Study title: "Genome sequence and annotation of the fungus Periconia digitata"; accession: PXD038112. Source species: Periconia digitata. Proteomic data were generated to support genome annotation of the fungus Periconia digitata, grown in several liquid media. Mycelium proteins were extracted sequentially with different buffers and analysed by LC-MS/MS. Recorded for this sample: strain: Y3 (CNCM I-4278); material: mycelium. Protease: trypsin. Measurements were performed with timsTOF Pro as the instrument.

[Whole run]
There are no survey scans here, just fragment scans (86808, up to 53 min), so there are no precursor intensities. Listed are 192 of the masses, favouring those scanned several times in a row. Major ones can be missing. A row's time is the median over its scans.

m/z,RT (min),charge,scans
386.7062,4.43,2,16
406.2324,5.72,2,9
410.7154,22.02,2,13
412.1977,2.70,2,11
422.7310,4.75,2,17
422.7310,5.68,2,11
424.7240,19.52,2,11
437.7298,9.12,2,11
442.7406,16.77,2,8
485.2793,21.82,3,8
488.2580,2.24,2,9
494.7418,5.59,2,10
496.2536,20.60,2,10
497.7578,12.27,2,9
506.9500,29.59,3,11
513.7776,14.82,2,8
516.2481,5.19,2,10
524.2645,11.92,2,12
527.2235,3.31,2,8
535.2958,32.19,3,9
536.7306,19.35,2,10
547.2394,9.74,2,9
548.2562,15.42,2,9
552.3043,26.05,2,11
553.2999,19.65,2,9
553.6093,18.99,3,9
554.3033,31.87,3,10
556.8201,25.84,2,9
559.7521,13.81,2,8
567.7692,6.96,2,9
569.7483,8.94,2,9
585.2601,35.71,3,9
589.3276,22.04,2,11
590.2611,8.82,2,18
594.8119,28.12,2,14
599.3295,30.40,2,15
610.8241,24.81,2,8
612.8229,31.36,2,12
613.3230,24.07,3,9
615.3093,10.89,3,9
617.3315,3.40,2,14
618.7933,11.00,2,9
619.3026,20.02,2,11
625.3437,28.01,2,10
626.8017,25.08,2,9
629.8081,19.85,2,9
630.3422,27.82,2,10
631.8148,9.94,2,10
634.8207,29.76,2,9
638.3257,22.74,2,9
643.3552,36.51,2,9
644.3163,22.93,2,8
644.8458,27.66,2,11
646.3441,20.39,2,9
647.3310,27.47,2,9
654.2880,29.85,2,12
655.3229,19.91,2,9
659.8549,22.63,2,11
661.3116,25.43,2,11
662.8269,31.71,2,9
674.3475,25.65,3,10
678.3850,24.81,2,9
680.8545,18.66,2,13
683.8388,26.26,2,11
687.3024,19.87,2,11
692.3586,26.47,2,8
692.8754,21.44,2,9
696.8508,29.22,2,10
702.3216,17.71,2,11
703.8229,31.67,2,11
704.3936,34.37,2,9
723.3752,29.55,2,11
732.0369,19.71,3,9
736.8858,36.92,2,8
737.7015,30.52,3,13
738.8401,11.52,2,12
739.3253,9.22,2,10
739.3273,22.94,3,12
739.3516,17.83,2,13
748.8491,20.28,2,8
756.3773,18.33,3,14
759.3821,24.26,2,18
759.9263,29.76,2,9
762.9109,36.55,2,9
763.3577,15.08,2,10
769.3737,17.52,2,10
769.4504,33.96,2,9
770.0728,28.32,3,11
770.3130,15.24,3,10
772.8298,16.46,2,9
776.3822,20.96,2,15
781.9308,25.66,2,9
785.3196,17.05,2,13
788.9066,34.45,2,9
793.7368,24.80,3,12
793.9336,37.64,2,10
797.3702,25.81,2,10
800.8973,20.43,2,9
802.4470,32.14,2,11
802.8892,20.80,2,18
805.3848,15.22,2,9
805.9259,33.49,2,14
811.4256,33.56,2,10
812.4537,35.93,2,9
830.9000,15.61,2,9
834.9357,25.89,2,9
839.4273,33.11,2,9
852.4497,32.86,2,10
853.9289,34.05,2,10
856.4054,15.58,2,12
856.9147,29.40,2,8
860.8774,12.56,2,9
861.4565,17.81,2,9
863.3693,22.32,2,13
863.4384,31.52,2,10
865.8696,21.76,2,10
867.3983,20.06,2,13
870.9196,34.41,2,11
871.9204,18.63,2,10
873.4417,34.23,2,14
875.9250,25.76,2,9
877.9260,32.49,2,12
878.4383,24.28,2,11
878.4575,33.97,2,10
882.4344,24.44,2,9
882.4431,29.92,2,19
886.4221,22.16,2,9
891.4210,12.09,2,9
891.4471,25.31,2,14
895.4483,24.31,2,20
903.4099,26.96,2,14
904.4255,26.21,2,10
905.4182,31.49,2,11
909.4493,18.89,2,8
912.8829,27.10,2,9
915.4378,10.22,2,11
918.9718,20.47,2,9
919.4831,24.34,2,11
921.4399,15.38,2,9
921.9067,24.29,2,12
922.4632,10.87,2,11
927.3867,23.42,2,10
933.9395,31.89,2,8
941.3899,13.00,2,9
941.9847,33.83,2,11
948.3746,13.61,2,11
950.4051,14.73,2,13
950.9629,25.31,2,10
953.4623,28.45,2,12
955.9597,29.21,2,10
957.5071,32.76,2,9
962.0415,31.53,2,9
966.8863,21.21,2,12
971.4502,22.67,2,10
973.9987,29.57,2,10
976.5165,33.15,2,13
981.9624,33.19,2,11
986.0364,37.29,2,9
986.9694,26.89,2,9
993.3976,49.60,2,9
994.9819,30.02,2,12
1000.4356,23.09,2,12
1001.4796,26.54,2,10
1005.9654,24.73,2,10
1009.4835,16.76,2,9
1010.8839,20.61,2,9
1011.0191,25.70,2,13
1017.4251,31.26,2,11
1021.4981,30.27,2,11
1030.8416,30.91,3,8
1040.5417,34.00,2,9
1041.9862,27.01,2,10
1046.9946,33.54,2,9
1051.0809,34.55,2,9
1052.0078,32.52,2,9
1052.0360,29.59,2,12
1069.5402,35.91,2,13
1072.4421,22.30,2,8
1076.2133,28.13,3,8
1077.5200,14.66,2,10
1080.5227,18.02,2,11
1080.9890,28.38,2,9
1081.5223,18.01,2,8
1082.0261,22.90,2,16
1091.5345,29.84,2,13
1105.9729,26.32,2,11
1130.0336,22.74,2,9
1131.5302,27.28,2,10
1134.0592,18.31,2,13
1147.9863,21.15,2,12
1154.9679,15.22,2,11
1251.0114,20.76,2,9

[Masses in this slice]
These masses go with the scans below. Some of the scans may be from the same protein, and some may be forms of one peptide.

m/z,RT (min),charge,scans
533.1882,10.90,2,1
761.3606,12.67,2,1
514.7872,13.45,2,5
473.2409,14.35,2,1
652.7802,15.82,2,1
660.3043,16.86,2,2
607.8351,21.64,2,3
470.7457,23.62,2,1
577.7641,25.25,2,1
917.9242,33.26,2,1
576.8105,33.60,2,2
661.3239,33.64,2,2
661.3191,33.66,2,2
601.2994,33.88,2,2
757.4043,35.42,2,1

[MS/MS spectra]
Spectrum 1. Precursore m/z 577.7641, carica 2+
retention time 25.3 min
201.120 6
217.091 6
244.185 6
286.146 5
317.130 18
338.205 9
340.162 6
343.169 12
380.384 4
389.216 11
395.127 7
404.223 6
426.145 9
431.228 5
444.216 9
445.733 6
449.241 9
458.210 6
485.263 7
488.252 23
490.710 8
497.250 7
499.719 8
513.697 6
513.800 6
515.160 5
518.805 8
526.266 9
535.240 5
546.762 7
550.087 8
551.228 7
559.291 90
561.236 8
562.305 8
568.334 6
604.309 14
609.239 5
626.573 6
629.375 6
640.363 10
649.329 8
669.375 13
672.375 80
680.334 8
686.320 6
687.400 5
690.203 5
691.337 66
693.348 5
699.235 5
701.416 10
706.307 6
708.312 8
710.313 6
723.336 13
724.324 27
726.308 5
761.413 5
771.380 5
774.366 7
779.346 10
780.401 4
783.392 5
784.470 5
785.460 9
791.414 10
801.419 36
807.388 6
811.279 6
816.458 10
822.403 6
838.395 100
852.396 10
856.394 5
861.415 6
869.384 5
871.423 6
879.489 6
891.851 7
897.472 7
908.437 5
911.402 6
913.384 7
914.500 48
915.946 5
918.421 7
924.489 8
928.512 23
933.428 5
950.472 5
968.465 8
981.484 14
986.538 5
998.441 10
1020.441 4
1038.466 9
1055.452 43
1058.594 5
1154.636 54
Peptide: VGC[+57.0215]FSGDWVK (near certain, 99%)
Labelled peaks: {"317.130": "b3", "490.710": "y8-H2O++", "499.719": "y8++", "551.228": "b5", "604.309": "y5", "691.337": "y6", "838.395": "y7", "998.441": "y8", "1055.452": "y9"}

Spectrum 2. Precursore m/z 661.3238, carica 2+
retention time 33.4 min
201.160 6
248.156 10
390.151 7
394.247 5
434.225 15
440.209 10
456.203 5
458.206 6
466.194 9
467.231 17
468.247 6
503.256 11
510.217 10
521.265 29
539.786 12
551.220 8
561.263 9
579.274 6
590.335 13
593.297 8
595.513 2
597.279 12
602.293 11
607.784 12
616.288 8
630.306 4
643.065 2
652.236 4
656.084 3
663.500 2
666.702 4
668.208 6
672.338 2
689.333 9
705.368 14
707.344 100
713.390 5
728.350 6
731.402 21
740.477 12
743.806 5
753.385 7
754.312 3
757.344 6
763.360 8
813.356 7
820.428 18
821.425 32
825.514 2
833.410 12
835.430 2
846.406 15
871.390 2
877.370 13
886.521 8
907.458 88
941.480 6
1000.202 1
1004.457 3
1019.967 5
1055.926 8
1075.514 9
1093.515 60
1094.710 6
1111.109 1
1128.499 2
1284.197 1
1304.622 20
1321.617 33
Peptide: EVGESIWSWTK (near certain, 99%)
Labelled peaks: {"248.156": "y2", "503.256": "y4-H2O", "521.265": "y4", "597.279": "b6-H2O", "689.333": "y5-H2O", "707.344": "y5", "820.428": "y6", "907.458": "y7", "1075.514": "y9-H2O", "1093.515": "y9"}

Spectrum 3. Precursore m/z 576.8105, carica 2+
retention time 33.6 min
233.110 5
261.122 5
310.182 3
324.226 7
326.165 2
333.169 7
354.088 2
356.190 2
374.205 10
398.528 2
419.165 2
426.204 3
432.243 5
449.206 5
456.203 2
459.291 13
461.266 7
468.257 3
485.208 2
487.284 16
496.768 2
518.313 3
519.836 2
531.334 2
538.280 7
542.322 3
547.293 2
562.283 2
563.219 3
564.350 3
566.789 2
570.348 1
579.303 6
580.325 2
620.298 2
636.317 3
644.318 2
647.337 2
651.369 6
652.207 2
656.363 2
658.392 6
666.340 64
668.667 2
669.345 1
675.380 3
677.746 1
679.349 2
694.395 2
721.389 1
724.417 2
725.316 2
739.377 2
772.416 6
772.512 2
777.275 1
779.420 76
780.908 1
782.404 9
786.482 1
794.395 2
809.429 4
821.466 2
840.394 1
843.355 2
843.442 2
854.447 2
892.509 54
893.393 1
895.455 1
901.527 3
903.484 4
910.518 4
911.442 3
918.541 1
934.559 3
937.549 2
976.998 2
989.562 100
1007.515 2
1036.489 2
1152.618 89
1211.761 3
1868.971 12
Peptide: YPLISFVDAK (near certain, 99%)
Labelled peaks: {"261.122": "b2", "324.226": "internal-PLI", "356.190": "b3-H2O", "374.205": "b3", "432.243": "y4", "459.291": "a4", "487.284": "b4", "562.283": "y5-NH3", "666.340": "y6", "721.389": "b6", "779.420": "y7", "892.509": "y8", "989.562": "y9", "1152.618": "precursor"}

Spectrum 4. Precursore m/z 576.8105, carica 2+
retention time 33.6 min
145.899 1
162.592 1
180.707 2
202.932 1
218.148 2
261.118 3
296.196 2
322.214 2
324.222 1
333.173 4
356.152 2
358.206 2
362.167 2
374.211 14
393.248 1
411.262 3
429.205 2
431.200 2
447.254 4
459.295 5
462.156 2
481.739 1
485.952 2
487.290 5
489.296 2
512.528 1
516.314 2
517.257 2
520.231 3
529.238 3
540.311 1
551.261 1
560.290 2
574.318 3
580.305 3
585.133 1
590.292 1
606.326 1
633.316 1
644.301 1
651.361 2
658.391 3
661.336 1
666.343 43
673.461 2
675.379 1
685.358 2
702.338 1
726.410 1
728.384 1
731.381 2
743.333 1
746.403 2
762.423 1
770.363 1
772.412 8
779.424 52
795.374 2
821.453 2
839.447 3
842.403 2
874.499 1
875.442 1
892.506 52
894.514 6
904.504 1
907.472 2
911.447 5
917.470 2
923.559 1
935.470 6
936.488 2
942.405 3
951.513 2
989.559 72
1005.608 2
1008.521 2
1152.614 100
Same precursor as scan 3 and at about the same time. Recurring here: scan 3's b2, b3, b4, y6, y7, y8 and y9.
Peptide: YPLISFVDAK (near certain, 99%)
Labelled peaks: {"218.148": "y2", "261.118": "b2", "333.173": "y3", "362.167": "internal-FVD", "374.211": "b3", "447.254": "internal-ISFV", "459.295": "a4", "487.290": "b4", "574.318": "b5", "666.343": "y6", "779.424": "y7", "874.499": "y8-H2O", "892.506": "y8", "917.470": "b8-H2O", "935.470": "b8", "989.559": "y9", "1152.614": "precursor"}

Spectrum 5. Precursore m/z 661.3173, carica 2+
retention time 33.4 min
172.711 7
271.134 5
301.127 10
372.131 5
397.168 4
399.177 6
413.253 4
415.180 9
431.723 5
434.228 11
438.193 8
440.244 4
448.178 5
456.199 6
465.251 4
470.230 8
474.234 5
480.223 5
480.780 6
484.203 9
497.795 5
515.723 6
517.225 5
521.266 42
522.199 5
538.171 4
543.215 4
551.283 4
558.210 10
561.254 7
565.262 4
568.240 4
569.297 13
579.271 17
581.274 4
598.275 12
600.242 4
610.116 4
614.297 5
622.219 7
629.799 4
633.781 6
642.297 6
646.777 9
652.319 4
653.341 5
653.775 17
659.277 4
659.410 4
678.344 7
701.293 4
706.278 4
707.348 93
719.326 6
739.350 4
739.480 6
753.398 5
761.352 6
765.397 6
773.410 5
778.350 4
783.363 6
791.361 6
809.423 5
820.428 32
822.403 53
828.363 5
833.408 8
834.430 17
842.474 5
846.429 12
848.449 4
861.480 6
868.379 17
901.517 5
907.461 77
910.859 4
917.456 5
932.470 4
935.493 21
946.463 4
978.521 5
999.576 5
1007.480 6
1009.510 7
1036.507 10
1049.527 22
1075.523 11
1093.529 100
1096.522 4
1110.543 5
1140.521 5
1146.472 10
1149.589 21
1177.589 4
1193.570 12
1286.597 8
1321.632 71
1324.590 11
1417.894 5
Same precursor as scan 2 and at about the same time. Recurring here: that scan's y4, y5, y6, y7 and y9.
Peptide: EVGESIWSWTK (near certain, 99%)
Labelled peaks: {"397.168": "b4-H2O", "415.180": "b4", "474.234": "internal-SIWS", "484.203": "b5-H2O", "521.266": "y4", "652.319": "precursor-H2O++", "707.348": "y5", "783.363": "b7-H2O", "820.428": "y6", "907.461": "y7", "1036.507": "y8", "1075.523": "y9-H2O", "1093.529": "y9", "1321.632": "precursor"}

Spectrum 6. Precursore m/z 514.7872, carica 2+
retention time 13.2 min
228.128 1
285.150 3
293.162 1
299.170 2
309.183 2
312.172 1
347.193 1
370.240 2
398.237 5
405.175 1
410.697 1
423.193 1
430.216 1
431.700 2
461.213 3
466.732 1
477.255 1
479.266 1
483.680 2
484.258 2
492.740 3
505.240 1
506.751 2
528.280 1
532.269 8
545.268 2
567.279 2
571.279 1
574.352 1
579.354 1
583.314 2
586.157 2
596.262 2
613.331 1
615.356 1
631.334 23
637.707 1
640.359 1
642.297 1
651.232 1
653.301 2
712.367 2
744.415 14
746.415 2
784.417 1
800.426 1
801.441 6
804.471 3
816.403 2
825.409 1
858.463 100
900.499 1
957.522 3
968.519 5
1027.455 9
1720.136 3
Peptide: AVGGIVANAEK (near certain, 99%)
Labelled peaks: {"285.150": "b4", "347.193": "y3", "370.240": "a5", "398.237": "b5", "479.266": "y10++", "532.269": "y5", "613.331": "y6-H2O", "631.334": "y6", "744.415": "y7", "784.417": "y8-NH3", "801.441": "y8", "858.463": "y9", "957.522": "y10"}

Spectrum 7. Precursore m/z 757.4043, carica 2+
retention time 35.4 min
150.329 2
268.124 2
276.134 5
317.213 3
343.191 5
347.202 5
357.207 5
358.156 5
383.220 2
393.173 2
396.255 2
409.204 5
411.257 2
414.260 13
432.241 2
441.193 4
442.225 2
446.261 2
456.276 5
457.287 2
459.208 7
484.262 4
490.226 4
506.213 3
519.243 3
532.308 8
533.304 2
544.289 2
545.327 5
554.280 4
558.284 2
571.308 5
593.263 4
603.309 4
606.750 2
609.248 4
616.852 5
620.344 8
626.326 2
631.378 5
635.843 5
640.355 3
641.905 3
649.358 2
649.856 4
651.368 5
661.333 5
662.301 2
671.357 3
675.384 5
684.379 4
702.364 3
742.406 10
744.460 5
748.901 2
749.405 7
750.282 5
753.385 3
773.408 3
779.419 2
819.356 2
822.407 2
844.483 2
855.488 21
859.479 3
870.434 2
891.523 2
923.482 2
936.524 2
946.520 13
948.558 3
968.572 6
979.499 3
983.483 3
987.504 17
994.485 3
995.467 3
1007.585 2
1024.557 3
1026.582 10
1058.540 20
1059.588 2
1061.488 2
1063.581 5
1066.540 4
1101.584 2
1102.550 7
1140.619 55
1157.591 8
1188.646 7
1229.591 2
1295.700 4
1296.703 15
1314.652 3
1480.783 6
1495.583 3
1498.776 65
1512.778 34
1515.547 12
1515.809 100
Peptide: TAALVAGDLVDVVDR (toss-up, 45%)
Labelled peaks: {"357.207": "b4", "456.276": "b5", "603.309": "y5", "635.843": "y12++", "671.357": "y13++", "684.379": "y6-H2O", "702.364": "y6", "748.901": "precursor-NH3++", "987.504": "y9", "1058.540": "y10", "1157.591": "y11"}

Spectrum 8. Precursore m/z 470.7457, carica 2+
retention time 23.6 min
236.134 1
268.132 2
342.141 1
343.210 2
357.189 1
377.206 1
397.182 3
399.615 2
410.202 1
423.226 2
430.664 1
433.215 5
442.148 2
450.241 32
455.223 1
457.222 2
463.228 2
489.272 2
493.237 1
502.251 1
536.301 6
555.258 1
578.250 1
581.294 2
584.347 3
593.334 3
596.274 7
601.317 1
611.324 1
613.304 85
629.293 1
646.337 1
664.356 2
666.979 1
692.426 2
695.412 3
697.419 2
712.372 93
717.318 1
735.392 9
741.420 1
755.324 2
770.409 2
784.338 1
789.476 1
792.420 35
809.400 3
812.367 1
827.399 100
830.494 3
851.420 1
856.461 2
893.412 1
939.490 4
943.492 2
Peptide: FGAQIFEK with an M+1 precursor (likely, 75%)
Labelled peaks: {"423.226": "y3", "536.301": "y4", "646.337": "b6-H2O", "664.356": "b6", "735.392": "y6", "792.420": "y7", "939.490": "precursor"}

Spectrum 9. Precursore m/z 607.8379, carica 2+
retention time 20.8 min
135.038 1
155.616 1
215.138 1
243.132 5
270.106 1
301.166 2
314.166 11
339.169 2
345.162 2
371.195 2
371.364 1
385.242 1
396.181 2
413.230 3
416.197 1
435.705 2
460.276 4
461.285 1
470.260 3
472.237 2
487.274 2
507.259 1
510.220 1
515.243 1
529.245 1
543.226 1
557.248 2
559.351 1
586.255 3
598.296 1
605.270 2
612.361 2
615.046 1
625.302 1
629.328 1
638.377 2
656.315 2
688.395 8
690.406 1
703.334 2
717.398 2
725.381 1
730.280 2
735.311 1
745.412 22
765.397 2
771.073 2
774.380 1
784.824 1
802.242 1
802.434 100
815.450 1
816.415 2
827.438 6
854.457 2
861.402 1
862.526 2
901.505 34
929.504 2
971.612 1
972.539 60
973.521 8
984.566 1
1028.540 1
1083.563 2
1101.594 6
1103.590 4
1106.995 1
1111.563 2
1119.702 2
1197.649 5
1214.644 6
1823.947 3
Peptide: IEAVGGEVVVSR (near certain, 99%)
Labelled peaks: {"215.138": "a2", "243.132": "b2", "314.166": "b3", "385.242": "a4", "413.230": "b4", "460.276": "y4", "470.260": "b5", "559.351": "y5", "656.315": "b7", "688.395": "y6", "745.412": "y7", "802.434": "y8", "854.457": "b9", "901.505": "y9", "972.539": "y10", "1083.563": "y11-H2O", "1101.594": "y11"}

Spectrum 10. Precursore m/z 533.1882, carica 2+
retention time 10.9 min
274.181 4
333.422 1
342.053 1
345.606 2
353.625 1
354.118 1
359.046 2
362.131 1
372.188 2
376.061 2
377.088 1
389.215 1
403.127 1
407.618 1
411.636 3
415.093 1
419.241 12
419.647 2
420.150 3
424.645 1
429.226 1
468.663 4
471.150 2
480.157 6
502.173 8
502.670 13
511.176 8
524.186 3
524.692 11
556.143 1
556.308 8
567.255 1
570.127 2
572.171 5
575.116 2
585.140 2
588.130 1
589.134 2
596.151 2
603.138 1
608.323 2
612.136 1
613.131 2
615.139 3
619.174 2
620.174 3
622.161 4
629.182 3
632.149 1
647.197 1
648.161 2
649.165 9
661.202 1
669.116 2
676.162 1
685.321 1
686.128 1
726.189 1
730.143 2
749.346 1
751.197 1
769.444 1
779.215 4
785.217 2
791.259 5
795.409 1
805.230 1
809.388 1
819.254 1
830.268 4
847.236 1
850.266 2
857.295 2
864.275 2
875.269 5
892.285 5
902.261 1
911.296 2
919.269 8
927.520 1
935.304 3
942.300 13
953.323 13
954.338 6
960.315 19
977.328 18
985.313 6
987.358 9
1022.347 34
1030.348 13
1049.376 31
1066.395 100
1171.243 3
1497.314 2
Peptide: no peptide assigned

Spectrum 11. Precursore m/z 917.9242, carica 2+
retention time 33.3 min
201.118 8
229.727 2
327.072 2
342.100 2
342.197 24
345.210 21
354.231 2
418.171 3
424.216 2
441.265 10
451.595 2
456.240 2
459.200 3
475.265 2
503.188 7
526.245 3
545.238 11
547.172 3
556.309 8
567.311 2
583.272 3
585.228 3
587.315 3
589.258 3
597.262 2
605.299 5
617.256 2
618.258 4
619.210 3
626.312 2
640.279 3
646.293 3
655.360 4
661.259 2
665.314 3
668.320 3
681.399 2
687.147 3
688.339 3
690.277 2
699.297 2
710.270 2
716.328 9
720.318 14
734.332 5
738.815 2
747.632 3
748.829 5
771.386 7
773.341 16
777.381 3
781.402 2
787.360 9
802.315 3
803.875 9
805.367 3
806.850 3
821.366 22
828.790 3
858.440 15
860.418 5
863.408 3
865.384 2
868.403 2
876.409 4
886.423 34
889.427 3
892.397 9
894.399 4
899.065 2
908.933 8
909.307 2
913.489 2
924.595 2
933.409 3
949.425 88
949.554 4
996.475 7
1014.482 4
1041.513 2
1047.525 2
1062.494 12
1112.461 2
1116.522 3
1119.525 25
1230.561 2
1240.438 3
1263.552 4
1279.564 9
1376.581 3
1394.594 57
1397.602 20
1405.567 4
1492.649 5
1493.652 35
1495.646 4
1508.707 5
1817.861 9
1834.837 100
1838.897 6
Peptide: DLLVDC[+57.0215]GIGATDMEPTK (near certain, 99%)
Labelled peaks: {"201.118": "a2", "342.197": "b3", "345.210": "y3", "441.265": "b4", "456.240": "y4-H2O", "605.299": "y5", "640.279": "y12++", "716.328": "b6", "720.318": "y6", "738.815": "y14-NH3++", "773.341": "b7", "803.875": "y15++", "821.366": "y7", "860.418": "y16++", "868.403": "b8-H2O", "886.423": "b8", "892.397": "y8", "908.933": "precursor-H2O++", "949.425": "y9", "996.475": "b10-H2O", "1014.482": "b10", "1062.494": "y10", "1119.525": "y11", "1230.561": "b12", "1279.564": "y12", "1376.581": "y13-H2O", "1394.594": "y13", "1493.652": "y14", "1834.837": "precursor"}

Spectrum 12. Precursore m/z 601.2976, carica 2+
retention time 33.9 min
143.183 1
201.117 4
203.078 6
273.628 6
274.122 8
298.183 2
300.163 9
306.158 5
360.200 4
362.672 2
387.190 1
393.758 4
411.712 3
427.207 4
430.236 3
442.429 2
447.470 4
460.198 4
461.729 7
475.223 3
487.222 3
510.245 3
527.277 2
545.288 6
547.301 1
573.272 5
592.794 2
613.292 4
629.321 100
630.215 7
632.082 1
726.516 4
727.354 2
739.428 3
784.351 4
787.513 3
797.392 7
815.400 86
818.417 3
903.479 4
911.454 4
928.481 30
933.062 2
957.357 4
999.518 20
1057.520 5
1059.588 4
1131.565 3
Peptide: AMALWPEDLR (very likely, 90%)
Labelled peaks: {"274.122": "b3", "306.158": "y5-H2O++", "592.794": "precursor-NH3++", "629.321": "y5", "797.392": "y6-H2O", "815.400": "y6", "911.454": "y7-NH3", "928.481": "y7", "999.518": "y8"}

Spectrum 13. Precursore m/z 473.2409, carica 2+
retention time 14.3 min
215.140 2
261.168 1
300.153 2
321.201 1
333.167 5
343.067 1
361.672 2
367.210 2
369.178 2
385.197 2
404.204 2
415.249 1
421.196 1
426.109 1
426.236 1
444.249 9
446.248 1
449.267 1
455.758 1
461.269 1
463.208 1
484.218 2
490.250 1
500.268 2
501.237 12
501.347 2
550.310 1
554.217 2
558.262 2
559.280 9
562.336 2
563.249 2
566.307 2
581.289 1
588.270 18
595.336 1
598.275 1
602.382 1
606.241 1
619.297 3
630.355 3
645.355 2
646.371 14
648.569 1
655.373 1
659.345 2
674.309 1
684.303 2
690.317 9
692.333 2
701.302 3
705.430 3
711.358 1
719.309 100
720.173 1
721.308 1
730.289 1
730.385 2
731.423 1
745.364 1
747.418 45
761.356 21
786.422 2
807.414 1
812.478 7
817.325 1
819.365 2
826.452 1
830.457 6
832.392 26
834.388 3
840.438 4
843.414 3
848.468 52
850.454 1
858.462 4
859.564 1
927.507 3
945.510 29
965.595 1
Peptide: LAAMDPTAR (very likely, 90%)
Labelled peaks: {"444.249": "y4", "484.218": "b5-H2O", "559.280": "y5", "690.317": "y6", "761.356": "y7", "832.392": "y8"}

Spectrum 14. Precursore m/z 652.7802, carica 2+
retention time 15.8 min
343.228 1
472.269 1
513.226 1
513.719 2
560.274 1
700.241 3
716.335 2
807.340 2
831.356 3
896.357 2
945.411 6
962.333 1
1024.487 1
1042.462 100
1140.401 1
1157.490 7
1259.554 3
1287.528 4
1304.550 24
Peptide: FDPNDEDEPVK (near certain, 99%)
Labelled peaks: {"343.228": "y3", "472.269": "y4", "513.226": "y9-NH3++", "700.241": "internal-PNDEDE", "716.335": "y6", "945.411": "y8", "962.333": "b8", "1042.462": "y9", "1157.490": "y10", "1304.550": "precursor"}

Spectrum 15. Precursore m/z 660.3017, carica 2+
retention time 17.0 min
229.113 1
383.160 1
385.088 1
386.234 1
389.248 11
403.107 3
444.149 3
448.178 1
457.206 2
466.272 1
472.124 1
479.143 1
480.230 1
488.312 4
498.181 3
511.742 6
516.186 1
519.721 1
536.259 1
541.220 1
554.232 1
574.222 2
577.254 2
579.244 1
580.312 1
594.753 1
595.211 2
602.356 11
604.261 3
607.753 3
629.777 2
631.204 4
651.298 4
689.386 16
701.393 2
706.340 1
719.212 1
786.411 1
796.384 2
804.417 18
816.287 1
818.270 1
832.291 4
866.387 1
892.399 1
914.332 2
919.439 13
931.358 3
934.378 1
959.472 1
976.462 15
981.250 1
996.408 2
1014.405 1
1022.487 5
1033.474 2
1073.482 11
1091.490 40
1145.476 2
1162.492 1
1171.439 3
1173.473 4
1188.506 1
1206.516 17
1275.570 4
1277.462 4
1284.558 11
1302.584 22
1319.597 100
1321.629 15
Peptide: LDDGDDSNVTLR (near certain, 99%)
Labelled peaks: {"229.113": "b2", "389.248": "y3", "403.107": "internal-DDGD", "488.312": "y4", "498.181": "b5-H2O", "516.186": "b5", "594.753": "y11-H2O++", "602.356": "y5", "651.298": "precursor-H2O++", "689.386": "y6", "786.411": "y7-H2O", "804.417": "y7", "832.291": "b8", "914.332": "b9-NH3", "919.439": "y8", "931.358": "b9", "976.462": "y9", "1014.405": "b10-H2O", "1073.482": "y10-H2O", "1091.490": "y10", "1145.476": "b11", "1188.506": "y11-H2O", "1206.516": "y11", "1319.597": "precursor"}

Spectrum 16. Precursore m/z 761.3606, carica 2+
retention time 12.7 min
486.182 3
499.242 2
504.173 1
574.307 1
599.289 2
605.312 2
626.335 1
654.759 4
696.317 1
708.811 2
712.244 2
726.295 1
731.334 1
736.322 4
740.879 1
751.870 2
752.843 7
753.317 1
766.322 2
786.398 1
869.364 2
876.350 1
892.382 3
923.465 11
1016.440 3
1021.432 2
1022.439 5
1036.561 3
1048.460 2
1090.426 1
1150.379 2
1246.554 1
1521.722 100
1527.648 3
Peptide: AGANGDLPEAVSQHR (toss-up, 50%)
Labelled peaks: {"599.289": "b7", "626.335": "y5", "923.465": "y8", "1036.561": "y9"}

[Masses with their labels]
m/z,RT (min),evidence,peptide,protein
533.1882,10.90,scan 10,unassigned,-
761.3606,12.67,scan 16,AGANGDLPEAVSQHR (uncertain),"TATA-binding protein-associated factor mot1 (A0A9W4UE28), if the peptide is right"
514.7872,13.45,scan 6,AVGGIVANAEK,TATA-binding protein-associated factor mot1 (A0A9W4UE28)
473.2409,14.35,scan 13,LAAMDPTAR,TATA-binding protein-associated factor mot1 (A0A9W4UE28)
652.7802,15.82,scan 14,FDPNDEDEPVK,TATA-binding protein-associated factor mot1 (A0A9W4UE28)
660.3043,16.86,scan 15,LDDGDDSNVTLR,Heterokaryon incompatibility domain-containing protein (A0A9W4UBM5)
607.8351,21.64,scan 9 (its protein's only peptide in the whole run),IEAVGGEVVVSR,AP-3 complex subunit delta (A0A9W4XS11) (rests on one peptide)
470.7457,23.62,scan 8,FGAQIFEK with an M+1 precursor (uncertain),"TATA-binding protein-associated factor mot1 (A0A9W4UE28), if the peptide is right"
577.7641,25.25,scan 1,VGC[+57.0215]FSGDWVK,Peroxisomal ATPase PEX6 (A0A9W4U5Z4)
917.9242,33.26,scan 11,DLLVDC[+57.0215]GIGATDMEPTK,TATA-binding protein-associated factor mot1 (A0A9W4UE28)
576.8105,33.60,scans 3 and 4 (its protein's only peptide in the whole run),YPLISFVDAK,FAD/NAD(P)-binding domain-containing protein (A0A9W4XD49) (rests on one peptide)
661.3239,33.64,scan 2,EVGESIWSWTK,Heterokaryon incompatibility domain-containing protein (A0A9W4UBM5)
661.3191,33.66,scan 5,EVGESIWSWTK,Heterokaryon incompatibility domain-containing protein (A0A9W4UBM5)
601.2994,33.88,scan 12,AMALWPEDLR,TATA-binding protein-associated factor mot1 (A0A9W4UE28)
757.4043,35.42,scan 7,TAALVAGDLVDVVDR (only a guess),"Peroxisomal ATPase PEX6 (A0A9W4U5Z4), if the peptide is right"

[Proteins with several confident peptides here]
- Scans 2, 5 and 15: 2 peptides of Heterokaryon incompatibility domain-containing protein (PDIGIT_LOCUS4805, A0A9W4UBM5). These scans cover residues 461-471 and 605-616 of its 746 residues.
- Scans 6, 11, 12, 13 and 14: 5 peptides of TATA-binding protein-associated factor mot1 (PDIGIT_LOCUS6243, A0A9W4UE28). These scans cover residues 65-86, 155-163, 794-803 and 1670-1686 of its 1928 residues. Scans 8 and 16 may belong here too.